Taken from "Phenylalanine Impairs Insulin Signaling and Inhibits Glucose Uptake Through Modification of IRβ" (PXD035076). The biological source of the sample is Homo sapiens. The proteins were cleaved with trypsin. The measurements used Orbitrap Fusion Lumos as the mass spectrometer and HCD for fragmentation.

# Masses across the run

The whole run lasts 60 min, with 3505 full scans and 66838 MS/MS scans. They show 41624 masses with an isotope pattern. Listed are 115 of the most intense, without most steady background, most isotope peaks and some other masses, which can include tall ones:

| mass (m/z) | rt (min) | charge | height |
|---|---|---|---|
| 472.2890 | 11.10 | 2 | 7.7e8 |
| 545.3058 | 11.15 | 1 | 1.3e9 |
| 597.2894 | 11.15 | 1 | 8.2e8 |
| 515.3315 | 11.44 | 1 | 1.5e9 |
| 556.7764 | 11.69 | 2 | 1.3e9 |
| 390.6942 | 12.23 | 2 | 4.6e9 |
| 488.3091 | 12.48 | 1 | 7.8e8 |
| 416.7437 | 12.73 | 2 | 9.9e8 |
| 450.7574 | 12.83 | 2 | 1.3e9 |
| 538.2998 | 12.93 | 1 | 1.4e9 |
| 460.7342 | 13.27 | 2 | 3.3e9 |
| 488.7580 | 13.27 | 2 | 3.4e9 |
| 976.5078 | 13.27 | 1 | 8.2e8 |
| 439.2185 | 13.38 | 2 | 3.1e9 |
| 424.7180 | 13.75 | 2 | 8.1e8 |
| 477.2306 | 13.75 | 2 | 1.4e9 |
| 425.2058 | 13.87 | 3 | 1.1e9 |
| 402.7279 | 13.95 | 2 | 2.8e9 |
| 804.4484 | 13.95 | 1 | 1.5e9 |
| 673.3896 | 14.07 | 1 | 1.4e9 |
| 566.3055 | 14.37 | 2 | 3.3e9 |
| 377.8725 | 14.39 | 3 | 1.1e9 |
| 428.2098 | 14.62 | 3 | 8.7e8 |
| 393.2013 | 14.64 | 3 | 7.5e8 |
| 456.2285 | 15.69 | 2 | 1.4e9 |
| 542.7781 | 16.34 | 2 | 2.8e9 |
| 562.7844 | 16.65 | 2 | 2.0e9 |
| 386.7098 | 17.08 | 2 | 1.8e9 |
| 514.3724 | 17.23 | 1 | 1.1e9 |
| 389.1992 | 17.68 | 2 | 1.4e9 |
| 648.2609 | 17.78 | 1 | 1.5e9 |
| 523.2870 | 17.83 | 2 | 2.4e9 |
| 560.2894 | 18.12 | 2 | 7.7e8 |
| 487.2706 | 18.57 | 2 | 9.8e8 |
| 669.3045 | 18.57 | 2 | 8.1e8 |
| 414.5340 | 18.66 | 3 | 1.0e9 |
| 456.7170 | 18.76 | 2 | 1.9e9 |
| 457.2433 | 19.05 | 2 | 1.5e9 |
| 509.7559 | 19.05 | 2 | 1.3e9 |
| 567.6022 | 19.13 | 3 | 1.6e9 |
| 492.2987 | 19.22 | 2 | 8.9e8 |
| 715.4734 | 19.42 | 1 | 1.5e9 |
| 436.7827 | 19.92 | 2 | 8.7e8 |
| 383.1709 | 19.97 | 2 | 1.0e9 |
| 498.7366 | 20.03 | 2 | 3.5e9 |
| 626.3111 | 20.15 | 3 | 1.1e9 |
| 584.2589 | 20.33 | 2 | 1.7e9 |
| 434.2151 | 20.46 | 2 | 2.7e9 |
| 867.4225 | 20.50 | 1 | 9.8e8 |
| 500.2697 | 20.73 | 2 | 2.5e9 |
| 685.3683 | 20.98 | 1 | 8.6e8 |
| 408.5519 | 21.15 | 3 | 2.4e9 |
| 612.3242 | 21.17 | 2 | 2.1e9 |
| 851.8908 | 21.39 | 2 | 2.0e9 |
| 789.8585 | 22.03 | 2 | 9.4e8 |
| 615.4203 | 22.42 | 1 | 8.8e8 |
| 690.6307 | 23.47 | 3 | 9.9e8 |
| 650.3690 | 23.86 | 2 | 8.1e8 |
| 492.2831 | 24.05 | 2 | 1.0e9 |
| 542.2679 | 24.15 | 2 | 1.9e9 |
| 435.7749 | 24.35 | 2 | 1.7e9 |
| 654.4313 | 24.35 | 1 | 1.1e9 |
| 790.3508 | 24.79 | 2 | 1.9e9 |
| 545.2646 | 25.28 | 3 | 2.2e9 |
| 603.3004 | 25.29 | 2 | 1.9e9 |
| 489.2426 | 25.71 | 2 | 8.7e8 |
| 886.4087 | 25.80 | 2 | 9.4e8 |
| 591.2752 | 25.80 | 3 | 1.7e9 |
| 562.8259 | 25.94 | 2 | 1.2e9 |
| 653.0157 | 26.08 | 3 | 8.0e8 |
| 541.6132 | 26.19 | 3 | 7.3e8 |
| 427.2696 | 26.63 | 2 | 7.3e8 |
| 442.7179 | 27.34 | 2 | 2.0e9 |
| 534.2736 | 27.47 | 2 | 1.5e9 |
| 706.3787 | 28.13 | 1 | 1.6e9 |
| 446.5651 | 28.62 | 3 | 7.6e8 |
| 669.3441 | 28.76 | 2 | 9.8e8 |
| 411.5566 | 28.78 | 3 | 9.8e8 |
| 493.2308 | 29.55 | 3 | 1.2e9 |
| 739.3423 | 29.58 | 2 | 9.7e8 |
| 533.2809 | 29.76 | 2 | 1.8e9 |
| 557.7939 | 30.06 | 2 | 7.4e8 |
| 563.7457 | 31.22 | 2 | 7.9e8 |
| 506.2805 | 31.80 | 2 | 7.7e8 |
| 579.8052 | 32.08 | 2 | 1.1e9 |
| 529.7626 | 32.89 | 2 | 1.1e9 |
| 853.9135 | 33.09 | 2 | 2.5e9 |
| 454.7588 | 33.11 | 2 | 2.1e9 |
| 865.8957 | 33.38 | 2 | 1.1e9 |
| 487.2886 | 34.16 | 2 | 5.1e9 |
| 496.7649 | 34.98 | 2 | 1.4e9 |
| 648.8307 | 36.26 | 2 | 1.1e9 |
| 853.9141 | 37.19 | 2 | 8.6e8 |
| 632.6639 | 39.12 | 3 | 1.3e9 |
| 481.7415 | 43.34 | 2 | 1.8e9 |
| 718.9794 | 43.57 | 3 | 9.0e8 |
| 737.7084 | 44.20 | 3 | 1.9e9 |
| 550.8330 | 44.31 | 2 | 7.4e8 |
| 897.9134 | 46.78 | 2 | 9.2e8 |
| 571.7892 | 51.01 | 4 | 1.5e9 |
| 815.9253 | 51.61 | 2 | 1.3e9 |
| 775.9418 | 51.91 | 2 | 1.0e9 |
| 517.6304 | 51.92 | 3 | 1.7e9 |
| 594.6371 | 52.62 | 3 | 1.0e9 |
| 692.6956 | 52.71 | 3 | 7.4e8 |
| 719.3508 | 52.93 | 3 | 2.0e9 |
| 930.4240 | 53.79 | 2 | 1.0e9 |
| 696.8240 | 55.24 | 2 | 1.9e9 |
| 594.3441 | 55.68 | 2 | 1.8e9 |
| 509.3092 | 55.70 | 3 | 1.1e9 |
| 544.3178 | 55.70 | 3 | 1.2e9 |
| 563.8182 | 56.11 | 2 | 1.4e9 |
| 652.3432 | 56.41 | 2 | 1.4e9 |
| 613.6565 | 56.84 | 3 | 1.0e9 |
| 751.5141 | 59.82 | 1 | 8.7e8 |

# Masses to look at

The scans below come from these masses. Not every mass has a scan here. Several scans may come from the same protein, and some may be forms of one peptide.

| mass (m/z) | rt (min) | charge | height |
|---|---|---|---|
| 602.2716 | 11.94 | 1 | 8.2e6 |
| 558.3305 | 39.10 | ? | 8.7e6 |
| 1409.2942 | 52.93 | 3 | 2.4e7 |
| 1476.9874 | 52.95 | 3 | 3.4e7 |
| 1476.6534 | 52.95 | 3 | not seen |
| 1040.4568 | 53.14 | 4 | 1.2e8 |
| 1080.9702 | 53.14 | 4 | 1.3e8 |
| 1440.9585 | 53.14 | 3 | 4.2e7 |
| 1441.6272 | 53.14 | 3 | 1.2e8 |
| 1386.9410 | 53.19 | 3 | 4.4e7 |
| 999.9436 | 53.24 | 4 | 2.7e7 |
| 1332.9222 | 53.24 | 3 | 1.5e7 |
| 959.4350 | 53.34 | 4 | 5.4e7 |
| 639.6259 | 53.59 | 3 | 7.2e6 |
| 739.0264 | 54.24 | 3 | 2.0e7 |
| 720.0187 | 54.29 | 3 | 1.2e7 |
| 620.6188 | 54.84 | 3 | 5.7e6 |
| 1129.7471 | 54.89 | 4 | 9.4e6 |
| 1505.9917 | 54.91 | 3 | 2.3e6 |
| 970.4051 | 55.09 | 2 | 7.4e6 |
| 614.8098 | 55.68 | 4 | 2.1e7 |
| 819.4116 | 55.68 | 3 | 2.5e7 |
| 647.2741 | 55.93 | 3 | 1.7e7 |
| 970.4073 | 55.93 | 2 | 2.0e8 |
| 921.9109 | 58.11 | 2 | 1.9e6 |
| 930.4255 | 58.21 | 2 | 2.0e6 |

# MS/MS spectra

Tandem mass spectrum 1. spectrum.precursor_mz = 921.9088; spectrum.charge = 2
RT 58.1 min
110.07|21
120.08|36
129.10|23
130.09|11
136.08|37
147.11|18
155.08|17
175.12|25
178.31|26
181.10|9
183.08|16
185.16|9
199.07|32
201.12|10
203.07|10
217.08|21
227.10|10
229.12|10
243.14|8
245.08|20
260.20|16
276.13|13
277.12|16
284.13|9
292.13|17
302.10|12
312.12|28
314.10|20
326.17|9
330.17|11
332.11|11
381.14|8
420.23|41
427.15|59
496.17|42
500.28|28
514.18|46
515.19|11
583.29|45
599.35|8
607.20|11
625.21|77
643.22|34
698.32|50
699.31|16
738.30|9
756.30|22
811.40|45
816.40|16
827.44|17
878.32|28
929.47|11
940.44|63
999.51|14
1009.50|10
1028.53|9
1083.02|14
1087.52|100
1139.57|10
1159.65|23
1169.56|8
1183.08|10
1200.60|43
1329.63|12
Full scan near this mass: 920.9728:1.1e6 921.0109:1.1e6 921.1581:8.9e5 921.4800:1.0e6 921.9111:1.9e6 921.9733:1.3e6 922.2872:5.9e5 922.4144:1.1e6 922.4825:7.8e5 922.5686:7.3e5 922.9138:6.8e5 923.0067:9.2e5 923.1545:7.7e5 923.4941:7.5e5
Candidate peptides:
1) (-17.03)-QAEDSELFELDYC(+57.02)LK [high]
Peak identities: Imm-F at 120.08 | y1-H2O at 129.10 | y1-NH3 at 130.09 | Imm-Y at 136.08 | y1 at 147.11 | a2 at 155.08 | b2 at 183.08 | internal-SE-H2O at 199.07 | internal-LD-CO at 201.12 | internal-DS at 203.07 | internal-SE at 217.08 | internal-LD at 229.12 | internal-EL at 243.14 | internal-ED at 245.08 | y2 at 260.20 | internal-FE at 277.12 | a3 at 284.13 | b3 at 312.12 | internal-EDS-H2O at 314.10 | internal-SEL at 330.17 | internal-EDS at 332.11 | y3 at 420.23 | b4 at 427.15 | b5-H2O at 496.17 | b5 at 514.18 | y4 at 583.29 | b6-H2O at 625.21 | b6 at 643.22 | y5 at 698.32 | b7-H2O at 738.30 | b7 at 756.30 | y6 at 811.40 | y7 at 940.44 | y8 at 1087.52 | y9 at 1200.60 | y10 at 1329.63

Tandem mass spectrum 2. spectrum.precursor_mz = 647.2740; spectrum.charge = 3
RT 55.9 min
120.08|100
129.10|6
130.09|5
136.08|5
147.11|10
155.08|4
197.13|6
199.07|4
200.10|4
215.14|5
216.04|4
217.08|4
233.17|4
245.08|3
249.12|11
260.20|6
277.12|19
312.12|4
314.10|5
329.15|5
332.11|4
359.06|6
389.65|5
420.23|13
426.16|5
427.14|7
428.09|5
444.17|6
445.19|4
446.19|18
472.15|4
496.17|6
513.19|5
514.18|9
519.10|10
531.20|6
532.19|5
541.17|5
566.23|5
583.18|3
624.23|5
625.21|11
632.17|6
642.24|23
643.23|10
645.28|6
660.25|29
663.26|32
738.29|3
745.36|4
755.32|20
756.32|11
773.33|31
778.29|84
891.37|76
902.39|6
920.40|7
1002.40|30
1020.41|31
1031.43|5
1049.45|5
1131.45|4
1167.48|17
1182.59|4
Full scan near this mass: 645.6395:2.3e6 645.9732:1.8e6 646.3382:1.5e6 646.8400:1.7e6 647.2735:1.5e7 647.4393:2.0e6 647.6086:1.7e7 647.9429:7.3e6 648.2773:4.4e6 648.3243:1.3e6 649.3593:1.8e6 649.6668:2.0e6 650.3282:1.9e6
Compared with scan 1, this peptide measures about 97.00 Da heavier. The peaks in common include that scan's y1, y2 and y3.
Candidate peptides:
1) QAEDSELFELDY(+79.97)C(+57.02)LK [high]
Peak identities: Imm-F at 120.08 | y1-H2O at 129.10 | y1-NH3 at 130.09 | Imm-Y at 136.08 | y1 at 147.11 | internal-SE-H2O at 199.07 | b2 at 200.10 | Imm-Y(ph) at 216.04 | internal-SE at 217.08 | internal-ED at 245.08 | internal-FE-CO at 249.12 | y2 at 260.20 | internal-FE at 277.12 | b3-NH3 at 312.12 | internal-EDS-H2O at 314.10 | b3 at 329.15 | internal-EDS at 332.11 | internal-DY(+79.97) at 359.06 | y5^2+ at 389.65 | y3 at 420.23 | b4-H2O at 426.16 | b4-NH3 at 427.14 | b4 at 444.17 | internal-DSEL at 445.19 | y6^2+ at 446.19 | internal-LDY(+79.97) at 472.15 | b5-H2O at 513.19 | b5-NH3 at 514.18 | internal-DY(+79.97)C(+57.02) at 519.10 | b5 at 531.20 | b6-H2O at 642.24 | b6 at 660.25 | y4 at 663.26 | b7-H2O at 755.32 | b7 at 773.33 | y5 at 778.29 | y6 at 891.37 | b8-H2O at 902.39 | b8 at 920.40 | y7-H2O at 1002.40 | y7 at 1020.41 | b9-H2O at 1031.43 | b9 at 1049.45 | y8 at 1167.48

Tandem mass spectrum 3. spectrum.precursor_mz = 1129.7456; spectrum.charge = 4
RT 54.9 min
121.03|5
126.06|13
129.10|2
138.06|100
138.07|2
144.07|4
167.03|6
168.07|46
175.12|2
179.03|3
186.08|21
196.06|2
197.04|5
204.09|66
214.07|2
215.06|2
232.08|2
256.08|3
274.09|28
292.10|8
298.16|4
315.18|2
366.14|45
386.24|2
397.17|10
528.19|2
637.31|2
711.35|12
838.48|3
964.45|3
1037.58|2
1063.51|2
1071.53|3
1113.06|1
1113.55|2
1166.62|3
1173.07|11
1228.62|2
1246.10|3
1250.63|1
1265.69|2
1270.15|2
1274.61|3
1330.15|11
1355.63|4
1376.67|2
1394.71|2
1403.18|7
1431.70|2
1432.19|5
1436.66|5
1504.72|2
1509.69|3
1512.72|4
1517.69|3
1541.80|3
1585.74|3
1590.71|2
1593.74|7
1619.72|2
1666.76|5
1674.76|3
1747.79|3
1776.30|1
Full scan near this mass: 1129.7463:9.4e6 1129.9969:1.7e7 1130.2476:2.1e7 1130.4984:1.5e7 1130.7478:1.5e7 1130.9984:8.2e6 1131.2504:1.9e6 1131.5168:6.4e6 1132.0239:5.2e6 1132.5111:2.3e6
Candidate peptides:
1) WKPPSDPNGN(+2059.73)ITHYLVFWER [fairly high]
Peak identities: ox HexNAc fragment at 138.06 | ox HexNAc fragment at 144.07 | ox HexNAc-2H2O at 168.07 | y1 at 175.12 | ox HexNAc-H2O at 186.08 | ox HexNAc at 204.09 | ox NeuAc-H2O at 274.09 | ox NeuAc at 292.10 | b2-NH3 at 298.16 | b2 at 315.18 | ox HexHexNAc at 366.14 | internal-PPSD at 397.17 | ox Hex2HexNAc at 528.19 | y4 at 637.31 | b6 at 711.35 | y18^2+ at 1071.53 | Y0^2+ at 1228.62 | y9 at 1250.63 | Y1^2+ at 1330.15 | Y1+Fuc^2+ at 1403.18 | Y2^2+ at 1431.70 | Y2^2+ iso1 at 1432.19 | Y2+Fuc^2+ at 1504.72 | Y3^2+ at 1512.72 | Y4^2+ at 1593.74 | Y5^2+ at 1674.76

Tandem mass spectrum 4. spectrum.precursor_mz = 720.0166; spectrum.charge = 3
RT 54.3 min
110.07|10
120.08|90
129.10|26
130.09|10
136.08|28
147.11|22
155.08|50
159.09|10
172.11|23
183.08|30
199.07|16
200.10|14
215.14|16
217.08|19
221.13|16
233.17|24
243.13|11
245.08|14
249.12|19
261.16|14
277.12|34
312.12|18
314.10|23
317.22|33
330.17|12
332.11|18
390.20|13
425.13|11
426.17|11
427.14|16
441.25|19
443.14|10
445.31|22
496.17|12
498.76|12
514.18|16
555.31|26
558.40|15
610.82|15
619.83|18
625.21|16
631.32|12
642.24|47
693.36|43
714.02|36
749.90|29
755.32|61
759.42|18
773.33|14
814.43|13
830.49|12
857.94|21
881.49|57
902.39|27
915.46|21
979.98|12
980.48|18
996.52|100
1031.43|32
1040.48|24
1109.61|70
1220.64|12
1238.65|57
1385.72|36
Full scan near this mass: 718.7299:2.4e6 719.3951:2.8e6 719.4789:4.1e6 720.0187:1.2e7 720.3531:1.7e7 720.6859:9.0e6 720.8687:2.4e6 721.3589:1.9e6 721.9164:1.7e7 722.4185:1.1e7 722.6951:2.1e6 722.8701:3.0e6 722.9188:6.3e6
Relative to scan 2, the neutral mass is about 218.23 Da heavier. Shared peaks include that scan's b2, b7 and y1. Moved by the same mass, divided by the ion's charge: scan 2's y4 to 881.49 (y7 here), y5 to 996.52 (y8 here), y5^2+ to 498.76 (y8^2+ here), y6 to 1109.61 (y9 here), y6^2+ to 555.31 (y9^2+ here).
Candidate peptides:
1) QAEDSELFELDYC(+57.02)LKGLK [high]
Peak identities: Imm-F at 120.08 | y1-H2O at 129.10 | y1-NH3 at 130.09 | Imm-Y at 136.08 | y1 at 147.11 | a2 at 172.11 | b2-NH3 at 183.08 | internal-SE-H2O at 199.07 | b2 at 200.10 | internal-EL-CO at 215.14 | internal-SE at 217.08 | internal-LF-CO at 233.17 | internal-EL at 243.13 | internal-ED at 245.08 | internal-FE-CO at 249.12 | internal-LF at 261.16 | internal-FE at 277.12 | b3-NH3 at 312.12 | internal-EDS-H2O at 314.10 | y3 at 317.22 | internal-SEL at 330.17 | internal-EDS at 332.11 | internal-ELF at 390.20 | b4-H2O at 426.17 | y7^2+ at 441.25 | y4 at 445.31 | y8^2+ at 498.76 | b5-NH3 at 514.18 | y9^2+ at 555.31 | y5 at 558.40 | y10-H2O^2+ at 610.82 | y10^2+ at 619.83 | b6-H2O at 642.24 | y11^2+ at 693.36 | prec-H2O^3+ at 714.02 | y12^2+ at 749.90 | b7-H2O at 755.32 | b7 at 773.33 | y13^2+ at 814.43 | y14^2+ at 857.94 | y7 at 881.49 | b8-H2O at 902.39 | y15^2+ at 915.46 | y16^2+ at 979.98 | y16^2+ iso1 at 980.48 | y8 at 996.52 | b9-H2O at 1031.43 | y9 at 1109.61 | y10-H2O at 1220.64 | y10 at 1238.65 | y11 at 1385.72

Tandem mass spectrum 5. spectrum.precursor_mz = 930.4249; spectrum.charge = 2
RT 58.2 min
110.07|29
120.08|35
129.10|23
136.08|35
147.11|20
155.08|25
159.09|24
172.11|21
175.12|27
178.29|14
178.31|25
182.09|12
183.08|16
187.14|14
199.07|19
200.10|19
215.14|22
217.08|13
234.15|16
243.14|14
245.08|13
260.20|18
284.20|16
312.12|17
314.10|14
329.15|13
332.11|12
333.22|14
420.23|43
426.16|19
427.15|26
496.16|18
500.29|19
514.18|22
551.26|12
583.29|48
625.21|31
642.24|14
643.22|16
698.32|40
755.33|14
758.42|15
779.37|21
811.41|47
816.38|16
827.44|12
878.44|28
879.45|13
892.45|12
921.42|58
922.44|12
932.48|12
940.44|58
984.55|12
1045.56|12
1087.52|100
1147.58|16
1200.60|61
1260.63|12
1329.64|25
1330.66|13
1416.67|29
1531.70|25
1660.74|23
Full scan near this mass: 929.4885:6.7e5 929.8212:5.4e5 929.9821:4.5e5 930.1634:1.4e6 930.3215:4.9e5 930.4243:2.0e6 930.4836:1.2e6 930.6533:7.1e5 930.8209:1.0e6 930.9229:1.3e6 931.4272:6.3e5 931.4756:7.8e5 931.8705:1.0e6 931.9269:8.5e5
Relative to scan 1, this peptide measures about 17.03 Da heavier. Shared peaks include scan 1's y3, y4, y5, y6, y7, y8, y9 and y10. Moved by the same mass: scan 1's b2 to 200.10, b3 to 329.15.
Candidate peptides:
1) QAEDSELFELDYC(+57.02)LK [high]
Peak identities: Imm-F at 120.08 | y1-H2O at 129.10 | Imm-Y at 136.08 | y1 at 147.11 | a2 at 172.11 | b2-H2O at 182.09 | b2-NH3 at 183.08 | internal-SE-H2O at 199.07 | b2 at 200.10 | internal-EL-CO at 215.14 | internal-SE at 217.08 | internal-EL at 243.14 | internal-ED at 245.08 | y2 at 260.20 | b3-NH3 at 312.12 | internal-EDS-H2O at 314.10 | b3 at 329.15 | internal-EDS at 332.11 | y3 at 420.23 | b4-H2O at 426.16 | b4-NH3 at 427.15 | b5-NH3 at 514.18 | y4 at 583.29 | b6-NH3 at 643.22 | y5 at 698.32 | b7-H2O at 755.33 | y6 at 811.41 | prec-H2O^2+ at 921.42 | y7-H2O at 922.44 | y7 at 940.44 | y8 at 1087.52 | y9 at 1200.60 | y10 at 1329.64 | y11 at 1416.67 | y12 at 1531.70 | y13 at 1660.74

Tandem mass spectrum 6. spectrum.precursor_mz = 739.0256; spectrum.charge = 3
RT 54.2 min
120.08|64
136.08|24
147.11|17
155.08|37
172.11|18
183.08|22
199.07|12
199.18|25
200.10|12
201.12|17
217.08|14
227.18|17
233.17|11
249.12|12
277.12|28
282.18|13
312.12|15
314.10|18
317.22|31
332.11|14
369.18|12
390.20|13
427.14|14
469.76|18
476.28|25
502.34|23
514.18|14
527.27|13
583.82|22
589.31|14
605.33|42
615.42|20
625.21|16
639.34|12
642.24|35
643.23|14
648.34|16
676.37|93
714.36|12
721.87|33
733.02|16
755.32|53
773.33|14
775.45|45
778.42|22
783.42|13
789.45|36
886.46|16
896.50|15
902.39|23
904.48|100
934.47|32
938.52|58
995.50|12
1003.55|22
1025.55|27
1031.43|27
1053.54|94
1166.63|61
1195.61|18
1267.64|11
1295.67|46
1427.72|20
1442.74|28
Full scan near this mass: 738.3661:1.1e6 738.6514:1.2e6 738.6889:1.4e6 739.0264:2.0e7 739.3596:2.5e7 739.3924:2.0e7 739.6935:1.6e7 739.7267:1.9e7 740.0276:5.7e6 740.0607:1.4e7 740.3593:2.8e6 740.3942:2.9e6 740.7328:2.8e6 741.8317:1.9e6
Against scan 4, this peptide measures about 57.03 Da heavier. The peaks in common include that scan's b2, b7, y1 and y3. Moved by the same mass, divided by the ion's charge: that scan's y4 to 502.34, y5 to 615.42, y7 to 938.52, y7^2+ to 469.76, y8 to 1053.54.
Candidate peptides:
1) QAEDSELFELDYC(+57.02)LK(+57.02)GLK [medium]
Peak identities: Imm-F at 120.08 | Imm-Y at 136.08 | y1 at 147.11 | a2 at 172.11 | b2-NH3 at 183.08 | internal-SE-H2O at 199.07 | b2 at 200.10 | internal-SE at 217.08 | internal-FE-CO at 249.12 | internal-FE at 277.12 | b3-NH3 at 312.12 | internal-EDS-H2O at 314.10 | y3 at 317.22 | internal-EDS at 332.11 | internal-ELF at 390.20 | y7^2+ at 469.76 | y4 at 502.34 | b5-NH3 at 514.18 | y8^2+ at 527.27 | y9^2+ at 583.82 | y5 at 615.42 | y10-H2O^2+ at 639.34 | b6-H2O at 642.24 | y10^2+ at 648.34 | y11^2+ at 721.87 | prec-H2O^3+ at 733.02 | b7-H2O at 755.32 | b7 at 773.33 | y6 at 775.45 | y12^2+ at 778.42 | y14^2+ at 886.46 | b8-H2O at 902.39 | y7 at 938.52 | b9-H2O at 1031.43 | y8 at 1053.54 | y9 at 1166.63 | y10 at 1295.67 | y11 at 1442.74

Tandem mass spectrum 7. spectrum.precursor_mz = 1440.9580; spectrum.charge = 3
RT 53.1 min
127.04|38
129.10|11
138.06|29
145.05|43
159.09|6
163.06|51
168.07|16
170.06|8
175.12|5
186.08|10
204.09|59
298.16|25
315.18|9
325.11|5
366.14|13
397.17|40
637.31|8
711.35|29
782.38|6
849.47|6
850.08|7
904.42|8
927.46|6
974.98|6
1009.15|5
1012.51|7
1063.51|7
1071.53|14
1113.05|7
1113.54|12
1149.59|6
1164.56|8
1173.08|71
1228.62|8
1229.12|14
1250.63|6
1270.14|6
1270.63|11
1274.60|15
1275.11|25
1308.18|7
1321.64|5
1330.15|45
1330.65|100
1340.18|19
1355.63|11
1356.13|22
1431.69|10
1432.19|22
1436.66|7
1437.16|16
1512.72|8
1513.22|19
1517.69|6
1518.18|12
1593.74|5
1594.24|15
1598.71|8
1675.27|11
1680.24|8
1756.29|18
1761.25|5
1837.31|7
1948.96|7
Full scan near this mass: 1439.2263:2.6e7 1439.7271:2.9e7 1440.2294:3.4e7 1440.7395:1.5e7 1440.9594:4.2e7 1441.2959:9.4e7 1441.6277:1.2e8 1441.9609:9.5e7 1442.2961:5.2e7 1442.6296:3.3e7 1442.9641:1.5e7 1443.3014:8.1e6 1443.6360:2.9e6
Candidate peptides:
1) WKPPSDPNGN(+1864.63)ITHYLVFWER [fairly high]
Peak identities: ox HexNAc fragment at 138.06 | Imm-W at 159.09 | ox HexNAc-2H2O at 168.07 | y1 at 175.12 | ox HexNAc-H2O at 186.08 | ox HexNAc at 204.09 | b2-NH3 at 298.16 | b2 at 315.18 | ox HexHexNAc at 366.14 | internal-PPSD at 397.17 | y4 at 637.31 | b6 at 711.35 | y6 at 849.47 | b17-H2O^2+ at 974.98 | y18^2+ at 1071.53 | y8 at 1149.59 | Y0^2+ at 1228.62 | Y0^2+ iso1 at 1229.12 | y9 at 1250.63 | Y1^2+ at 1330.15 | Y1^2+ iso1 at 1330.65 | Y2^2+ at 1431.69 | Y2^2+ iso1 at 1432.19 | Y3^2+ at 1512.72 | Y3^2+ iso1 at 1513.22 | Y4^2+ at 1593.74 | Y4^2+ iso1 at 1594.24 | b17-H2O at 1948.96

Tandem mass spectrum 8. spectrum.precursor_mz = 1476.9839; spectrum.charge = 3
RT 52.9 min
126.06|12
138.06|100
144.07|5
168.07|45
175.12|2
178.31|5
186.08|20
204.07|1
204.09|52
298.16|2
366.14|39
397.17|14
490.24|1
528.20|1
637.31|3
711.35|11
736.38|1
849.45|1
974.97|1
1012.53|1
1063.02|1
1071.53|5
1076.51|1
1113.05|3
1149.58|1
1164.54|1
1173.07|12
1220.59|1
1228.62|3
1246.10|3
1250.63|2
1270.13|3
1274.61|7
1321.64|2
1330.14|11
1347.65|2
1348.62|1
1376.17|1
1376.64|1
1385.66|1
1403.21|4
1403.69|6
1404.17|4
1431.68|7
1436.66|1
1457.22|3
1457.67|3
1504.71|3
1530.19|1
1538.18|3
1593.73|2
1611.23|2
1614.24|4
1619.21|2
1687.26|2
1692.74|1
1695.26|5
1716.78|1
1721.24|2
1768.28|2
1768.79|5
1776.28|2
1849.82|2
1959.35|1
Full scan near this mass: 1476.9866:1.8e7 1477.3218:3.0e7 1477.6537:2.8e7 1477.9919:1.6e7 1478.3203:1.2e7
Candidate peptides:
1) WKPPSDPNGNITHYLVFWER with an N-glycan of about 1972 Da, composition not settled, taking the precursor as the M+1 isotope peak [fairly high]
Peak identities: ox HexNAc fragment at 138.06 | ox HexNAc fragment at 144.07 | ox HexNAc-2H2O at 168.07 | y1 at 175.12 | ox HexNAc-H2O at 186.08 | ox HexNAc at 204.09 | b2-NH3 at 298.16 | ox HexHexNAc at 366.14 | internal-PPSD at 397.17 | y3 at 490.24 | ox Hex2HexNAc at 528.20 | y4 at 637.31 | b6 at 711.35 | y5 at 736.38 | y6 at 849.45 | y7 at 1012.53 | y18^2+ at 1071.53 | y8 at 1149.58 | Y0^2+ at 1228.62 | y9 at 1250.63 | Y1^2+ at 1330.14 | Y2^2+ at 1431.68 | Y2+Fuc^2+ at 1504.71 | Y4^2+ at 1593.73

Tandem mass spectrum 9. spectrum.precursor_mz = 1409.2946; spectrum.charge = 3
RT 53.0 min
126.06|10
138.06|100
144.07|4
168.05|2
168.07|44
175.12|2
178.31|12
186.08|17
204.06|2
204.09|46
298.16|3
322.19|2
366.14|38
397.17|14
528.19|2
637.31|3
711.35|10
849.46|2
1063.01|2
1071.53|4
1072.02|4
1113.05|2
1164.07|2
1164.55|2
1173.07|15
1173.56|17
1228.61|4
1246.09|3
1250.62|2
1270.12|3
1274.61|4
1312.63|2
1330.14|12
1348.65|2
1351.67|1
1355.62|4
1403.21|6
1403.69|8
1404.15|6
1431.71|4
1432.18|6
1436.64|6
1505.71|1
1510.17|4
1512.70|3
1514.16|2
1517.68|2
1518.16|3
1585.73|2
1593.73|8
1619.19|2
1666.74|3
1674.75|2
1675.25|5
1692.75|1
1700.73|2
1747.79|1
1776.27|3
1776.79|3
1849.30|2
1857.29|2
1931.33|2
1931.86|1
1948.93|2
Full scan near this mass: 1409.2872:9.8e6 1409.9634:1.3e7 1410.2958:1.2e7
Candidate peptides:
1) WKPPSDPNGNITHYLVFWER plus an N-glycan near 1769 Da; its composition is open, taking the precursor as the M+1 isotope peak [fairly high]
Peak identities: ox HexNAc fragment at 138.06 | ox HexNAc fragment at 144.07 | ox HexNAc-2H2O at 168.07 | y1 at 175.12 | ox HexNAc-H2O at 186.08 | ox HexNAc at 204.09 | b2-NH3 at 298.16 | ox HexHexNAc at 366.14 | internal-PPSD at 397.17 | ox Hex2HexNAc at 528.19 | y4 at 637.31 | b6 at 711.35 | y6 at 849.46 | y18-NH3^2+ at 1063.01 | y18^2+ at 1071.53 | Y0^2+ at 1228.61 | y9 at 1250.62 | Y1^2+ at 1330.14 | Y2^2+ at 1431.71 | Y3^2+ at 1512.70 | Y4^2+ at 1593.73 | Y5^2+ at 1674.75 | Y5^2+ iso1 at 1675.25 | b17-H2O at 1948.93

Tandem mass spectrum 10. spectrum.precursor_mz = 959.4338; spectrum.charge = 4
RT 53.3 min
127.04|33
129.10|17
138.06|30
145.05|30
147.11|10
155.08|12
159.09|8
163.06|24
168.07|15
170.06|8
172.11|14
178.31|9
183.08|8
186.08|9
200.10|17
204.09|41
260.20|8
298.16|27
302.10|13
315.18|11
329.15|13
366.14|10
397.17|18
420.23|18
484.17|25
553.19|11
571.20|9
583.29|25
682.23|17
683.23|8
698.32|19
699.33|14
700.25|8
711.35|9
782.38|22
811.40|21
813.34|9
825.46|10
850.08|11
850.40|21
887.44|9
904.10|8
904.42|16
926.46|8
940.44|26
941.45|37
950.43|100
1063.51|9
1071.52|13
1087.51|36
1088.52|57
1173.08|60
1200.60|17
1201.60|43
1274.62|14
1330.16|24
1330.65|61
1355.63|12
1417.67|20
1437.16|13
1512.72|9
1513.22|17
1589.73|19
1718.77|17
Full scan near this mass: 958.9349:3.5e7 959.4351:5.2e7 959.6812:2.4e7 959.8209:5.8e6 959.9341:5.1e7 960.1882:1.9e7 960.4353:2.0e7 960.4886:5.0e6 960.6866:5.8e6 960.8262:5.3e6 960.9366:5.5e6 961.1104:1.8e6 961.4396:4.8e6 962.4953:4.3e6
Candidate peptides: unassigned

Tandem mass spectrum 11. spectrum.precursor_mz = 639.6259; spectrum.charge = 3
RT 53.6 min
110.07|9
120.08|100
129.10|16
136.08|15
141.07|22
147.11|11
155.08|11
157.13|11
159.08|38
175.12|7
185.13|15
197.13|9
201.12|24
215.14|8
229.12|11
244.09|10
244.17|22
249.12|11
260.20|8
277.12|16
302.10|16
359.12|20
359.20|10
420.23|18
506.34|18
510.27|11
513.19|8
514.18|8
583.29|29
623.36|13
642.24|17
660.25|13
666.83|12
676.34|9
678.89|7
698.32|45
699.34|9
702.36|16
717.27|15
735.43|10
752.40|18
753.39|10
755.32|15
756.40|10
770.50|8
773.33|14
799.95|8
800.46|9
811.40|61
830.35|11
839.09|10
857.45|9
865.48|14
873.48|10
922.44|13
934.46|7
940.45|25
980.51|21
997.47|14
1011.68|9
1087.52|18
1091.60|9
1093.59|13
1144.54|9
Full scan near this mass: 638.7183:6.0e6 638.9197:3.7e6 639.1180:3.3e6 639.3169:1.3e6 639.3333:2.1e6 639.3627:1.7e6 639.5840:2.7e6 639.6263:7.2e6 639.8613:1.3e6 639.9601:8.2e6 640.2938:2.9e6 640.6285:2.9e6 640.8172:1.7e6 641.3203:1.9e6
Candidate peptides:
1) QAEDSELFE(+57.02)LDYC(+57.02)LK [low]
2) QAEDSE(+57.02)LFELDYC(+57.02)LK [very low]
Peak identities for the leading candidate: Imm-F at 120.08 | y1-H2O at 129.10 | Imm-Y at 136.08 | y1 at 147.11 | y2 at 260.20 | y3 at 420.23 | b5-H2O at 513.19 | b5-NH3 at 514.18 | y4 at 583.29 | b6-H2O at 642.24 | b6 at 660.25 | y5 at 698.32 | b7-H2O at 755.32 | b7 at 773.33 | y6 at 811.40 | y7 at 997.47 | y8 at 1144.54

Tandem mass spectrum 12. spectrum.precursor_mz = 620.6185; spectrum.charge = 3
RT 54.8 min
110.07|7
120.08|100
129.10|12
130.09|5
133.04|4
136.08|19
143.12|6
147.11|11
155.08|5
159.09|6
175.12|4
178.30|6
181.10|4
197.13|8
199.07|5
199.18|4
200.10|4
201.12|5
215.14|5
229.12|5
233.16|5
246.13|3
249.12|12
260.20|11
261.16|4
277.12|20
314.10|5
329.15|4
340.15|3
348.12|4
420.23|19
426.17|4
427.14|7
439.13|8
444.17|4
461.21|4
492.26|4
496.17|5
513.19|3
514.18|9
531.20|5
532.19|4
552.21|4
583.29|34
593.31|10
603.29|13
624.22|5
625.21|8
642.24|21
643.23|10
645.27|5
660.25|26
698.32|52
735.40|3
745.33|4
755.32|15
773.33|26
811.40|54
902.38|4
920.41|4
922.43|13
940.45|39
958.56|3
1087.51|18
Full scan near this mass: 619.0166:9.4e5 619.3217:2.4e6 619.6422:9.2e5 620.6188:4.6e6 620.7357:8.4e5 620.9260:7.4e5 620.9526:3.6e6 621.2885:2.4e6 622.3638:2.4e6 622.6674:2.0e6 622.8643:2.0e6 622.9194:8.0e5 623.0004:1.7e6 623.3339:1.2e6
The same neutral mass as scan 5, in a different charge state, but 3 min earlier. The peaks in common include that scan's y1, y2, y3, y4, y5, y6, y7 and y8.
Candidate peptides:
1) QAEDSELFELDYC(+57.02)LK [high]
Peak identities: Imm-F at 120.08 | y1-H2O at 129.10 | y1-NH3 at 130.09 | Imm-C(cam) at 133.04 | Imm-Y at 136.08 | y1 at 147.11 | b2 at 200.10 | internal-LD-CO at 201.12 | internal-LD at 229.12 | internal-LF-CO at 233.16 | internal-FE-CO at 249.12 | y2 at 260.20 | internal-LF at 261.16 | internal-FE at 277.12 | b3 at 329.15 | y3 at 420.23 | b4-H2O at 426.17 | internal-DYC(+57.02) at 439.13 | b4 at 444.17 | b5-H2O at 513.19 | b5-NH3 at 514.18 | internal-LDYC(+57.02) at 552.21 | y4 at 583.29 | b6-H2O at 642.24 | b6 at 660.25 | y5 at 698.32 | a7 at 745.33 | b7-H2O at 755.32 | b7 at 773.33 | y6 at 811.40 | b8-H2O at 902.38 | b8 at 920.41 | y7-H2O at 922.43 | y7 at 940.45 | y8 at 1087.51

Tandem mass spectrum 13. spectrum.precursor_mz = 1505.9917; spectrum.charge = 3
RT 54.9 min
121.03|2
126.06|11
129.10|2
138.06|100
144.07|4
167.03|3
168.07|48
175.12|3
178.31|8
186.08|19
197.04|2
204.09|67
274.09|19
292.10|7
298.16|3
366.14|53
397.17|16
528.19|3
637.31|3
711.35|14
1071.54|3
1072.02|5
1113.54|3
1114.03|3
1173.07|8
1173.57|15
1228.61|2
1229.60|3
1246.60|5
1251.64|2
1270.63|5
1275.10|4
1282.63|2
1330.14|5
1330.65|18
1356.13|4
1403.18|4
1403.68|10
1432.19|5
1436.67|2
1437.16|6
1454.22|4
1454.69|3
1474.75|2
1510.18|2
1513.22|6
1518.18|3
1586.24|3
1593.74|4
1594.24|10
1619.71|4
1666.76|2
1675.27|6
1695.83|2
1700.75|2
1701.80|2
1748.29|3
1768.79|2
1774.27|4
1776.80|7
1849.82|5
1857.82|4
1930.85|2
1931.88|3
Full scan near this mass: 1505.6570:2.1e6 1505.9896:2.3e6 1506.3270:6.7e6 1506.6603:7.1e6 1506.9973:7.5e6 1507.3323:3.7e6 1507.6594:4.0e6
Candidate peptides:
1) WKPPSDPNGN(+2059.73)ITHYLVFWER [fairly high]
Peak identities: ox HexNAc fragment at 138.06 | ox HexNAc fragment at 144.07 | ox HexNAc-2H2O at 168.07 | y1 at 175.12 | ox HexNAc-H2O at 186.08 | ox HexNAc at 204.09 | ox NeuAc-H2O at 274.09 | ox NeuAc at 292.10 | b2-NH3 at 298.16 | ox HexHexNAc at 366.14 | internal-PPSD at 397.17 | ox Hex2HexNAc at 528.19 | y4 at 637.31 | b6 at 711.35 | y18^2+ at 1071.54 | Y0^2+ at 1228.61 | Y1^2+ at 1330.14 | Y1+Fuc^2+ at 1403.18 | Y1+Fuc^2+ iso1 at 1403.68 | Y4^2+ at 1593.74 | Y4^2+ iso1 at 1594.24

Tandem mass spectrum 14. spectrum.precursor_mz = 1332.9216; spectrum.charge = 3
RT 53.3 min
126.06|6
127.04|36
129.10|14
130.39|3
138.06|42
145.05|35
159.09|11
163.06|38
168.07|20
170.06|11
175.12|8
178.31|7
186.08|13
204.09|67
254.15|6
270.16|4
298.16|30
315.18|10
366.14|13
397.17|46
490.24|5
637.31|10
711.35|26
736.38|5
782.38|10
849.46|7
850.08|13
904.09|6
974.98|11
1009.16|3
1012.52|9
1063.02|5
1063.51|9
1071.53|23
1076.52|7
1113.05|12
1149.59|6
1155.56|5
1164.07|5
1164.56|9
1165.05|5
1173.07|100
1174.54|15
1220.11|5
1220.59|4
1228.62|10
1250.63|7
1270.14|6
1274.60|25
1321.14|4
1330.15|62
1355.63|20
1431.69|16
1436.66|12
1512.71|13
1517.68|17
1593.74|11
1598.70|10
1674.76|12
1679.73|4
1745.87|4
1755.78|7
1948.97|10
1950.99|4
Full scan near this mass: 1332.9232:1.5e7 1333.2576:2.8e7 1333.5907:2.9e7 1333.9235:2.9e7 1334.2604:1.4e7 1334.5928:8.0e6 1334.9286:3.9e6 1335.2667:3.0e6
Candidate peptides:
1) WKPPSDPNGN(+1540.53)ITHYLVFWER [fairly high]
Peak identities: ox HexNAc fragment at 138.06 | Imm-W at 159.09 | ox HexNAc-2H2O at 168.07 | y1 at 175.12 | ox HexNAc-H2O at 186.08 | ox HexNAc at 204.09 | b2-NH3 at 298.16 | b2 at 315.18 | ox HexHexNAc at 366.14 | internal-PPSD at 397.17 | y3 at 490.24 | y4 at 637.31 | b6 at 711.35 | y5 at 736.38 | y6 at 849.46 | b17-H2O^2+ at 974.98 | y7 at 1012.52 | y18-NH3^2+ at 1063.02 | y18-NH3^2+ iso1 at 1063.51 | y18^2+ at 1071.53 | y8 at 1149.59 | Y0^2+ at 1228.62 | y9 at 1250.63 | Y1^2+ at 1330.15 | Y2^2+ at 1431.69 | Y3^2+ at 1512.71 | Y4^2+ at 1593.74 | y14 at 1745.87 | b17-H2O at 1948.97

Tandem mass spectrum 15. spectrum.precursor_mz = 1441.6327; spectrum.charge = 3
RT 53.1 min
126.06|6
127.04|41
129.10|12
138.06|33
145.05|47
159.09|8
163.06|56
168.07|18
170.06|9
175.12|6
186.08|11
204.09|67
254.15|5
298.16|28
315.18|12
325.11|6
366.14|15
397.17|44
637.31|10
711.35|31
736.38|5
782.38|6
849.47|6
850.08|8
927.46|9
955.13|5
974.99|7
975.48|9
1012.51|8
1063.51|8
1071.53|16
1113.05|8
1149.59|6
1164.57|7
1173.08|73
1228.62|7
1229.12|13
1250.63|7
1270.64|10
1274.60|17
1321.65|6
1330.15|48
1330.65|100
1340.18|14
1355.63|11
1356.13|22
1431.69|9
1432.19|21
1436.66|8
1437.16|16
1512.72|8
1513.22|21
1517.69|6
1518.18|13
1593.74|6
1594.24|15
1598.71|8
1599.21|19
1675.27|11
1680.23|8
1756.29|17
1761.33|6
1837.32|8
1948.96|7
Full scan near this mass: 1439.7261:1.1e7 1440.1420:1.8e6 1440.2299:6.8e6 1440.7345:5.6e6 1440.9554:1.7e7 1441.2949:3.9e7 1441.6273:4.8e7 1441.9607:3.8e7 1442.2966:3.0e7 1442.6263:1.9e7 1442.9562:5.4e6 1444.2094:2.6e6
Candidate peptides:
1) WKPPSDPNGNITHYLVFWER carrying about 1867 Da of N-glycan of unsettled composition [fairly high]
Peak identities: ox HexNAc fragment at 138.06 | Imm-W at 159.09 | ox HexNAc-2H2O at 168.07 | y1 at 175.12 | ox HexNAc-H2O at 186.08 | ox HexNAc at 204.09 | b2-NH3 at 298.16 | b2 at 315.18 | ox HexHexNAc at 366.14 | internal-PPSD at 397.17 | y4 at 637.31 | b6 at 711.35 | y5 at 736.38 | y6 at 849.47 | b17-H2O^2+ at 974.99 | b17-NH3^2+ at 975.48 | y18^2+ at 1071.53 | y8 at 1149.59 | Y0^2+ at 1228.62 | Y0^2+ iso1 at 1229.12 | y9 at 1250.63 | Y1^2+ at 1330.15 | Y1^2+ iso1 at 1330.65 | Y2^2+ at 1431.69 | Y2^2+ iso1 at 1432.19 | Y3^2+ at 1512.72 | Y3^2+ iso1 at 1513.22 | Y4^2+ at 1593.74 | Y4^2+ iso1 at 1594.24 | b17-H2O at 1948.96

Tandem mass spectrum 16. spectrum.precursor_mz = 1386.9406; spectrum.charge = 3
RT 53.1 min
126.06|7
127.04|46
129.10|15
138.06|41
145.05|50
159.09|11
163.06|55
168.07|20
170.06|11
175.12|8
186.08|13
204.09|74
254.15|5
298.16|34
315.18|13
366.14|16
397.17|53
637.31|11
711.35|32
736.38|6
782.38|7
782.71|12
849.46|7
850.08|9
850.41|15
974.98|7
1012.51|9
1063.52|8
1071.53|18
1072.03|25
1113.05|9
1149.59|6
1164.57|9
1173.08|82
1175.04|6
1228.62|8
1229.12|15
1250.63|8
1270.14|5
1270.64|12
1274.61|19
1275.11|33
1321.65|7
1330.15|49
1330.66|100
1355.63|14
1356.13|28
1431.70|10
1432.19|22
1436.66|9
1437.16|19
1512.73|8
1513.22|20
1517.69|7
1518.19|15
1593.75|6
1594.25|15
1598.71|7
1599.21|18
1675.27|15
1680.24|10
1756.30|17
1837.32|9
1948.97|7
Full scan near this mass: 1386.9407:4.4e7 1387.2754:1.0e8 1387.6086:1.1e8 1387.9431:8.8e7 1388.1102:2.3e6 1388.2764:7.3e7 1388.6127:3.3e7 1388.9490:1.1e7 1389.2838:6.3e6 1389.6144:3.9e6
Candidate peptides:
1) WKPPSDPNGN(+1702.58)ITHYLVFWER [fairly high]
Peak identities: ox HexNAc fragment at 138.06 | Imm-W at 159.09 | ox HexNAc-2H2O at 168.07 | y1 at 175.12 | ox HexNAc-H2O at 186.08 | ox HexNAc at 204.09 | b2-NH3 at 298.16 | b2 at 315.18 | ox HexHexNAc at 366.14 | internal-PPSD at 397.17 | y4 at 637.31 | b6 at 711.35 | y5 at 736.38 | y6 at 849.46 | b17-H2O^2+ at 974.98 | y18^2+ at 1071.53 | y18^2+ iso1 at 1072.03 | y8 at 1149.59 | Y0^2+ at 1228.62 | Y0^2+ iso1 at 1229.12 | y9 at 1250.63 | Y1^2+ at 1330.15 | Y1^2+ iso1 at 1330.66 | Y2^2+ at 1431.70 | Y2^2+ iso1 at 1432.19 | Y3^2+ at 1512.73 | Y3^2+ iso1 at 1513.22 | Y4^2+ at 1593.75 | Y4^2+ iso1 at 1594.25 | b17-H2O at 1948.97

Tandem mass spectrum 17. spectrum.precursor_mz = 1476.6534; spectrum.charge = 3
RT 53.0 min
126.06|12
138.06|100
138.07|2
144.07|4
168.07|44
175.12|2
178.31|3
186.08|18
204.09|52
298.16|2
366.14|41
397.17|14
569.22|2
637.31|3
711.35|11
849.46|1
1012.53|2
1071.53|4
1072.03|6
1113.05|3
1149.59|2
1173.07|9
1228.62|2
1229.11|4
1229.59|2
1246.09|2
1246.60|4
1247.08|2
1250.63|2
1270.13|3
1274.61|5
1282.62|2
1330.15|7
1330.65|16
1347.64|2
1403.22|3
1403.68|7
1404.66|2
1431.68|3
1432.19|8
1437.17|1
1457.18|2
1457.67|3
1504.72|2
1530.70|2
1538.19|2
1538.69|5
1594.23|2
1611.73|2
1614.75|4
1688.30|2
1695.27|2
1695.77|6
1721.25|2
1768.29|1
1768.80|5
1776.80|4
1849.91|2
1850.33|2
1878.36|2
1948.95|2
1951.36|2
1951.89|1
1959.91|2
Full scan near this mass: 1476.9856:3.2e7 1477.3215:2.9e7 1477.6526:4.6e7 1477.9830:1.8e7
Candidate peptides:
1) WKPPSDPNGNITHYLVFWER carrying about 1972 Da of N-glycan of unsettled composition [fairly high]
Peak identities: ox HexNAc fragment at 138.06 | ox HexNAc fragment at 144.07 | ox HexNAc-2H2O at 168.07 | y1 at 175.12 | ox HexNAc-H2O at 186.08 | ox HexNAc at 204.09 | b2-NH3 at 298.16 | ox HexHexNAc at 366.14 | internal-PPSD at 397.17 | y4 at 637.31 | b6 at 711.35 | y6 at 849.46 | y7 at 1012.53 | y18^2+ at 1071.53 | y18^2+ iso1 at 1072.03 | y8 at 1149.59 | Y0^2+ at 1228.62 | Y0^2+ iso1 at 1229.11 | y9 at 1250.63 | Y1^2+ at 1330.15 | Y1^2+ iso1 at 1330.65 | Y2^2+ at 1431.68 | Y2^2+ iso1 at 1432.19 | Y2+Fuc^2+ at 1504.72

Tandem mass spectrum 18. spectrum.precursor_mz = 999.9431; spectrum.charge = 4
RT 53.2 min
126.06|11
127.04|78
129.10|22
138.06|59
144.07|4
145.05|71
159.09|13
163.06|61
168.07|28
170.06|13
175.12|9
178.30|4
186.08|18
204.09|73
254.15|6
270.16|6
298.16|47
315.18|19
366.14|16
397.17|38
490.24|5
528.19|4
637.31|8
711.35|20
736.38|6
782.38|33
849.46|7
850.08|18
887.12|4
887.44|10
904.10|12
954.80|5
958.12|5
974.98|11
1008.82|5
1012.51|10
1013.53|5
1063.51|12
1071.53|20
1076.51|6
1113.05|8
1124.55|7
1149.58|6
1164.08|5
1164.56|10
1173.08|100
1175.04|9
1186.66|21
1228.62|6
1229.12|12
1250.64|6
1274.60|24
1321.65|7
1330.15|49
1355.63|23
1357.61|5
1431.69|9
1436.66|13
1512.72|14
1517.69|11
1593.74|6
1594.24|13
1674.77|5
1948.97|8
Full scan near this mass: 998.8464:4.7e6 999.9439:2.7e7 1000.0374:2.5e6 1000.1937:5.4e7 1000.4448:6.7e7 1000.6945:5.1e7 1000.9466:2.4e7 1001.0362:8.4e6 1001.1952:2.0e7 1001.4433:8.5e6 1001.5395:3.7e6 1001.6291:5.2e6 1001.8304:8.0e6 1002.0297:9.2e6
Candidate peptides:
1) WKPPSDPNGN(+1540.53)ITHYLVFWER [fairly high]
Peak identities: ox HexNAc fragment at 138.06 | ox HexNAc fragment at 144.07 | Imm-W at 159.09 | ox HexNAc-2H2O at 168.07 | y1 at 175.12 | ox HexNAc-H2O at 186.08 | ox HexNAc at 204.09 | b2-NH3 at 298.16 | b2 at 315.18 | ox HexHexNAc at 366.14 | internal-PPSD at 397.17 | y3 at 490.24 | ox Hex2HexNAc at 528.19 | y4 at 637.31 | b6 at 711.35 | y5 at 736.38 | y6 at 849.46 | Y2^3+ at 954.80 | b17-H2O^2+ at 974.98 | Y3^3+ at 1008.82 | y18^2+ at 1071.53 | y8 at 1149.58 | Y0^2+ at 1228.62 | Y0^2+ iso1 at 1229.12 | y9 at 1250.64 | Y1^2+ at 1330.15 | Y2^2+ at 1431.69 | Y3^2+ at 1512.72 | Y4^2+ at 1593.74 | Y4^2+ iso1 at 1594.24 | Y5^2+ at 1674.77 | b17-H2O at 1948.97

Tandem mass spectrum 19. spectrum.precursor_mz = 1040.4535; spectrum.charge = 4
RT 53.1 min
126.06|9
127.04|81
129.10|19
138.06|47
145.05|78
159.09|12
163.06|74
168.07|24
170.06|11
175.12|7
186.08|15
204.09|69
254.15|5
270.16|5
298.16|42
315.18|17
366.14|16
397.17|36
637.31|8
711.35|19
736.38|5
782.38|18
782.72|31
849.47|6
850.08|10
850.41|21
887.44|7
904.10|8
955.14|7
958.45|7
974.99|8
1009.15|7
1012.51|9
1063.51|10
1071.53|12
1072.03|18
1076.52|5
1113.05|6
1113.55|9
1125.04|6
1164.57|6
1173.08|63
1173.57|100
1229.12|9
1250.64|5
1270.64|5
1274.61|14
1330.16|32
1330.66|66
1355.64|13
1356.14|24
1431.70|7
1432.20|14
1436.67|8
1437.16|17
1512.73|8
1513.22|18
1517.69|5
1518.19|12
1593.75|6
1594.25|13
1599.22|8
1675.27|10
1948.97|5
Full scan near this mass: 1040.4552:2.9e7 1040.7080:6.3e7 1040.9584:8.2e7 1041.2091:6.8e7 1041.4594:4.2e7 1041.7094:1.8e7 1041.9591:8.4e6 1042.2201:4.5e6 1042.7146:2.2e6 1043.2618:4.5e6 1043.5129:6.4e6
Candidate peptides:
1) WKPPSDPNGN(+1702.58)ITHYLVFWER [fairly high]
Peak identities: ox HexNAc fragment at 138.06 | Imm-W at 159.09 | ox HexNAc-2H2O at 168.07 | y1 at 175.12 | ox HexNAc-H2O at 186.08 | ox HexNAc at 204.09 | b2-NH3 at 298.16 | b2 at 315.18 | ox HexHexNAc at 366.14 | internal-PPSD at 397.17 | y4 at 637.31 | b6 at 711.35 | y5 at 736.38 | y6 at 849.47 | b17-H2O^2+ at 974.99 | y18^2+ at 1071.53 | y18^2+ iso1 at 1072.03 | y9 at 1250.64 | Y1^2+ at 1330.16 | Y1^2+ iso1 at 1330.66 | Y2^2+ at 1431.70 | Y2^2+ iso1 at 1432.20 | Y3^2+ at 1512.73 | Y3^2+ iso1 at 1513.22 | Y4^2+ at 1593.75 | Y4^2+ iso1 at 1594.25 | b17-H2O at 1948.97

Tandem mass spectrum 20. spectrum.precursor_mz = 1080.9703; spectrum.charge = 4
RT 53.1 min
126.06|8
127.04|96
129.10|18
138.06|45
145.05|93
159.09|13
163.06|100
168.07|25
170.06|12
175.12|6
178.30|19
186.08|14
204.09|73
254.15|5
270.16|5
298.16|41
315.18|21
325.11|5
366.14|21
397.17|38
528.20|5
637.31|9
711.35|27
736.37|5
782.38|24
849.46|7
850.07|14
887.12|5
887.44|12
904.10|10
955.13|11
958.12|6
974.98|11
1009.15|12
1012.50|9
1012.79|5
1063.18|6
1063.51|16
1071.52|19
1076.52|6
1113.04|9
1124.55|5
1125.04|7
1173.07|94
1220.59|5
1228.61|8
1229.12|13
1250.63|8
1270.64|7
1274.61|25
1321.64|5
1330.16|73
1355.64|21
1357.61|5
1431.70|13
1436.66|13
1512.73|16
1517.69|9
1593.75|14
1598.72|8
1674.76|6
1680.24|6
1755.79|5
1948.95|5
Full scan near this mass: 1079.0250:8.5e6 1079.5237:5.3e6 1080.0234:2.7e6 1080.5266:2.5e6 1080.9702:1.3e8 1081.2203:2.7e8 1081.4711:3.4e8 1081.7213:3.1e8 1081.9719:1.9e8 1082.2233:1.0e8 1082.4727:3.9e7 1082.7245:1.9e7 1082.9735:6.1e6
Candidate peptides:
1) WKPPSDPNGN(+1864.63)ITHYLVFWER [fairly high]
Peak identities: ox HexNAc fragment at 138.06 | Imm-W at 159.09 | ox HexNAc-2H2O at 168.07 | y1 at 175.12 | ox HexNAc-H2O at 186.08 | ox HexNAc at 204.09 | b2-NH3 at 298.16 | b2 at 315.18 | ox HexHexNAc at 366.14 | internal-PPSD at 397.17 | ox Hex2HexNAc at 528.20 | y4 at 637.31 | b6 at 711.35 | y5 at 736.37 | y6 at 849.46 | b17-H2O^2+ at 974.98 | y18^2+ at 1071.52 | Y0^2+ at 1228.61 | Y0^2+ iso1 at 1229.12 | y9 at 1250.63 | Y1^2+ at 1330.16 | Y2^2+ at 1431.70 | Y3^2+ at 1512.73 | Y4^2+ at 1593.75 | Y5^2+ at 1674.76

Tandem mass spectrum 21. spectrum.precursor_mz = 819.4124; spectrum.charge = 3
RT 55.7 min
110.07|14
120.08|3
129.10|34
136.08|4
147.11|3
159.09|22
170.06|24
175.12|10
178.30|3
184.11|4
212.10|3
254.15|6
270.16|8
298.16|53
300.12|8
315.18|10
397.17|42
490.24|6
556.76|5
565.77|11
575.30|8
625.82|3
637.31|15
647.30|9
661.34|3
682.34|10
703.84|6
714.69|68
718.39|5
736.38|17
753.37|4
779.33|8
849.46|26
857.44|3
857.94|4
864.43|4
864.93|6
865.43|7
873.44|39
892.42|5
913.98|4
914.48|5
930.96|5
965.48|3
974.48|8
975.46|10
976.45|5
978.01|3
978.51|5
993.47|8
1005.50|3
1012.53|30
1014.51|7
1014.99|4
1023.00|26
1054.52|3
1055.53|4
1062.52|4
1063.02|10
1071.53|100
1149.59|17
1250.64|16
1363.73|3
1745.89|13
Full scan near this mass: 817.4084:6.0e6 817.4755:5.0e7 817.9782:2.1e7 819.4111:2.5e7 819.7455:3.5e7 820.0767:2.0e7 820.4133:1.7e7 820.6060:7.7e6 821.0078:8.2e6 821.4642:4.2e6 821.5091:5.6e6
Candidate peptides:
1) WKPPSDPNGNITHYLVFWER [high]
Peak identities: Imm-H at 110.07 | Imm-F at 120.08 | Imm-Y at 136.08 | Imm-W at 159.09 | y1 at 175.12 | internal-PN-CO at 184.11 | internal-PN at 212.10 | b2-NH3 at 298.16 | internal-PSD at 300.12 | b2 at 315.18 | internal-PPSD at 397.17 | y3 at 490.24 | y8^2+ at 575.30 | y9^2+ at 625.82 | y4 at 637.31 | y17^3+ at 682.34 | y18^3+ at 714.69 | y5 at 736.38 | y6 at 849.46 | y14-NH3^2+ at 864.93 | y14-NH3^2+ iso1 at 865.43 | y14^2+ at 873.44 | y15^2+ at 930.96 | y16-H2O^2+ at 965.48 | y16^2+ at 974.48 | y7 at 1012.53 | y17^2+ at 1023.00 | y18-H2O^2+ at 1062.52 | y18-NH3^2+ at 1063.02 | y18^2+ at 1071.53 | y8 at 1149.59 | y9 at 1250.64 | y10 at 1363.73 | y14 at 1745.89

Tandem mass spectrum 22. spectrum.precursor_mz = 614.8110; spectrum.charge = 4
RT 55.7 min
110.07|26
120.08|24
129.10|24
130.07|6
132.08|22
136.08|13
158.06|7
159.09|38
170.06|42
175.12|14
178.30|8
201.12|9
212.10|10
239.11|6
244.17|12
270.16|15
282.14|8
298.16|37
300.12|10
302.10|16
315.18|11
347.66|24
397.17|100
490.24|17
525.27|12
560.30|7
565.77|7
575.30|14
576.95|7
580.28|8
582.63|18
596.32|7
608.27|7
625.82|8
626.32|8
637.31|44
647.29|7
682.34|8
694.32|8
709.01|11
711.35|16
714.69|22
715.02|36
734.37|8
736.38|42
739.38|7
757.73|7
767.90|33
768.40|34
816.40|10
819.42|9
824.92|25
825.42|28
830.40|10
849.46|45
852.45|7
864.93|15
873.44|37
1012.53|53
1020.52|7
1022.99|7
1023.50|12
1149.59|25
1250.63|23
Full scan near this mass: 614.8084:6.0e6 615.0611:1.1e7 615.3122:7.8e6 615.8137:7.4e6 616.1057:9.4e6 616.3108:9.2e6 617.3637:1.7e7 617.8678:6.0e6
Same neutral mass as scan 21, in a different charge state and at about the same time. The peaks in common include scan 21's y8, y8^2+, y9, y9^2+, y14^2+, y17^2+, y17^3+ and y18^3+.
Candidate peptides:
1) WKPPSDPNGNITHYLVFWER [high]
Peak identities: Imm-H at 110.07 | Imm-F at 120.08 | Imm-Y at 136.08 | Imm-W at 159.09 | y1 at 175.12 | internal-PN at 212.10 | internal-TH at 239.11 | internal-PPS at 282.14 | b2-NH3 at 298.16 | internal-PSD at 300.12 | b2 at 315.18 | b6-NH3^2+ at 347.66 | internal-PPSD at 397.17 | y3 at 490.24 | y8^2+ at 575.30 | y14^3+ at 582.63 | b5 at 596.32 | internal-PPSDPN at 608.27 | y9^2+ at 625.82 | y9^2+ iso1 at 626.32 | y4 at 637.31 | y17^3+ at 682.34 | b6-NH3 at 694.32 | b6 at 711.35 | y18^3+ at 714.69 | y18^3+ iso1 at 715.02 | y5 at 736.38 | y11^2+ at 739.38 | y12^2+ at 767.90 | y12^2+ iso1 at 768.40 | y13-NH3^2+ at 816.40 | y13^2+ at 824.92 | y13^2+ iso1 at 825.42 | y6 at 849.46 | y14-NH3^2+ at 864.93 | y14^2+ at 873.44 | y7 at 1012.53 | y17^2+ at 1022.99 | y17^2+ iso1 at 1023.50 | y8 at 1149.59 | y9 at 1250.63

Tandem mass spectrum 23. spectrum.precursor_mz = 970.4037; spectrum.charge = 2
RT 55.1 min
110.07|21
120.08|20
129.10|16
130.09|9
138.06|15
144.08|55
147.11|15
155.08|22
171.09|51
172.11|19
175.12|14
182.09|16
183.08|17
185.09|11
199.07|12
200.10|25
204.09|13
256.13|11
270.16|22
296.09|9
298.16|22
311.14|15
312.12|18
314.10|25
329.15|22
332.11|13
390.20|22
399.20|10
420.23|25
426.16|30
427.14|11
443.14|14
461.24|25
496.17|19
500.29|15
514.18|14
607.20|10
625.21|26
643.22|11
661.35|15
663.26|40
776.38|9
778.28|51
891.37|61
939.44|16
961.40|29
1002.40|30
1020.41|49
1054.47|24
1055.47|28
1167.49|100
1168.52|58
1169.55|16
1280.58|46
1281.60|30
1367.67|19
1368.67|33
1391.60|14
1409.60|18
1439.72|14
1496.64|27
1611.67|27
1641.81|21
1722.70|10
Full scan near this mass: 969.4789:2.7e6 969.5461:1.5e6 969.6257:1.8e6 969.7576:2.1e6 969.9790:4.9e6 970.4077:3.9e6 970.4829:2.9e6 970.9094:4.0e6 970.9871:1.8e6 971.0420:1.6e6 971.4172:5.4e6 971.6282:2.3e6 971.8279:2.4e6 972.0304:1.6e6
The same neutral mass as scan 2, at another charge. The peaks in common include that scan's b3, y1, y3, y4, y5, y6, y7 and y8.
Candidate peptides:
1) QAEDSELFELDY(+79.97)C(+57.02)LK [high]
Peak identities: Imm-F at 120.08 | y1-H2O at 129.10 | y1-NH3 at 130.09 | y1 at 147.11 | a2 at 172.11 | b2-H2O at 182.09 | b2-NH3 at 183.08 | b2 at 200.10 | b3-H2O at 311.14 | b3-NH3 at 312.12 | internal-EDS-H2O at 314.10 | b3 at 329.15 | internal-EDS at 332.11 | internal-ELF at 390.20 | y3 at 420.23 | b4-H2O at 426.16 | b4-NH3 at 427.14 | b5-NH3 at 514.18 | b6-NH3 at 643.22 | y4 at 663.26 | y5 at 778.28 | y6 at 891.37 | prec-H2O^2+ at 961.40 | y7-H2O at 1002.40 | y7 at 1020.41 | y8 at 1167.49 | y9 at 1280.58 | y10-H2O at 1391.60 | y10 at 1409.60 | y11 at 1496.64 | y12 at 1611.67 | y13-H2O at 1722.70

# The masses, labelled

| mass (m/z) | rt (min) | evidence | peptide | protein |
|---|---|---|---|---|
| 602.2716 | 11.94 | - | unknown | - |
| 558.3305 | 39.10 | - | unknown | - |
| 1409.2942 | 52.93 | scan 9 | WKPPSDPNGNITHYLVFWER carrying about 1769 Da of N-glycan of unsettled composition, taking the precursor as the M+1 isotope peak | INSR |
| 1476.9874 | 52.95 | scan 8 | WKPPSDPNGNITHYLVFWER carrying about 1972 Da of N-glycan of unsettled composition, taking the precursor as the M+1 isotope peak | INSR |
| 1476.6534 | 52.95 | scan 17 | WKPPSDPNGNITHYLVFWER plus an N-glycan near 1972 Da; its composition is open | INSR |
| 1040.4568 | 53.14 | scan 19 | WKPPSDPNGN(+1702.58)ITHYLVFWER | INSR |
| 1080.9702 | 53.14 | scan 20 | WKPPSDPNGN(+1864.63)ITHYLVFWER | INSR |
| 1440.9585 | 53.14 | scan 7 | WKPPSDPNGN(+1864.63)ITHYLVFWER | INSR |
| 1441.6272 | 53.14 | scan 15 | WKPPSDPNGNITHYLVFWER with an N-glycan of about 1867 Da, composition not settled | INSR |
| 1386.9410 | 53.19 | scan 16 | WKPPSDPNGN(+1702.58)ITHYLVFWER | INSR |
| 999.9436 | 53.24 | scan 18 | WKPPSDPNGN(+1540.53)ITHYLVFWER | INSR |
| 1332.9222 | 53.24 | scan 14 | WKPPSDPNGN(+1540.53)ITHYLVFWER | INSR |
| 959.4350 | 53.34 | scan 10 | unknown | - |
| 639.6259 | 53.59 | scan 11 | QAEDSELFE(+57.02)LDYC(+57.02)LK (only a guess) | INSR, if the peptide is right |
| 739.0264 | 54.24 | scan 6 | QAEDSELFELDYC(+57.02)LK(+57.02)GLK (uncertain) | INSR, if the peptide is right |
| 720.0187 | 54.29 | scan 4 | QAEDSELFELDYC(+57.02)LKGLK | INSR |
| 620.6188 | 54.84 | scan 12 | QAEDSELFELDYC(+57.02)LK | INSR |
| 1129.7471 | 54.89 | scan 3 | WKPPSDPNGN(+2059.73)ITHYLVFWER | INSR |
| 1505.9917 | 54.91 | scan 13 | WKPPSDPNGN(+2059.73)ITHYLVFWER | INSR |
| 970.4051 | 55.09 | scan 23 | QAEDSELFELDY(+79.97)C(+57.02)LK | INSR |
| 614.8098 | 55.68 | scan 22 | WKPPSDPNGNITHYLVFWER | INSR |
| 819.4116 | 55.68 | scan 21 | WKPPSDPNGNITHYLVFWER | INSR |
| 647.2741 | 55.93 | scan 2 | QAEDSELFELDY(+79.97)C(+57.02)LK | INSR |
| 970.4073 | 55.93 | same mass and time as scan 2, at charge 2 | QAEDSELFELDY(+79.97)C(+57.02)LK | INSR |
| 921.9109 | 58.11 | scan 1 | (-17.03)-QAEDSELFELDYC(+57.02)LK | INSR |
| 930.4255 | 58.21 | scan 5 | QAEDSELFELDYC(+57.02)LK | INSR |

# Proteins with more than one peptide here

- Scans 1, 2, 3, 4, 5, 7, 8, 9, 12, 13, 14, 15, 16, 17, 18, 19, 20, 21, 22 and 23: 3 peptides of Insulin receptor (INSR, P06213). These scans cover residues 642-679 of its 1382 residues. Scans 6 and 11 may belong here too.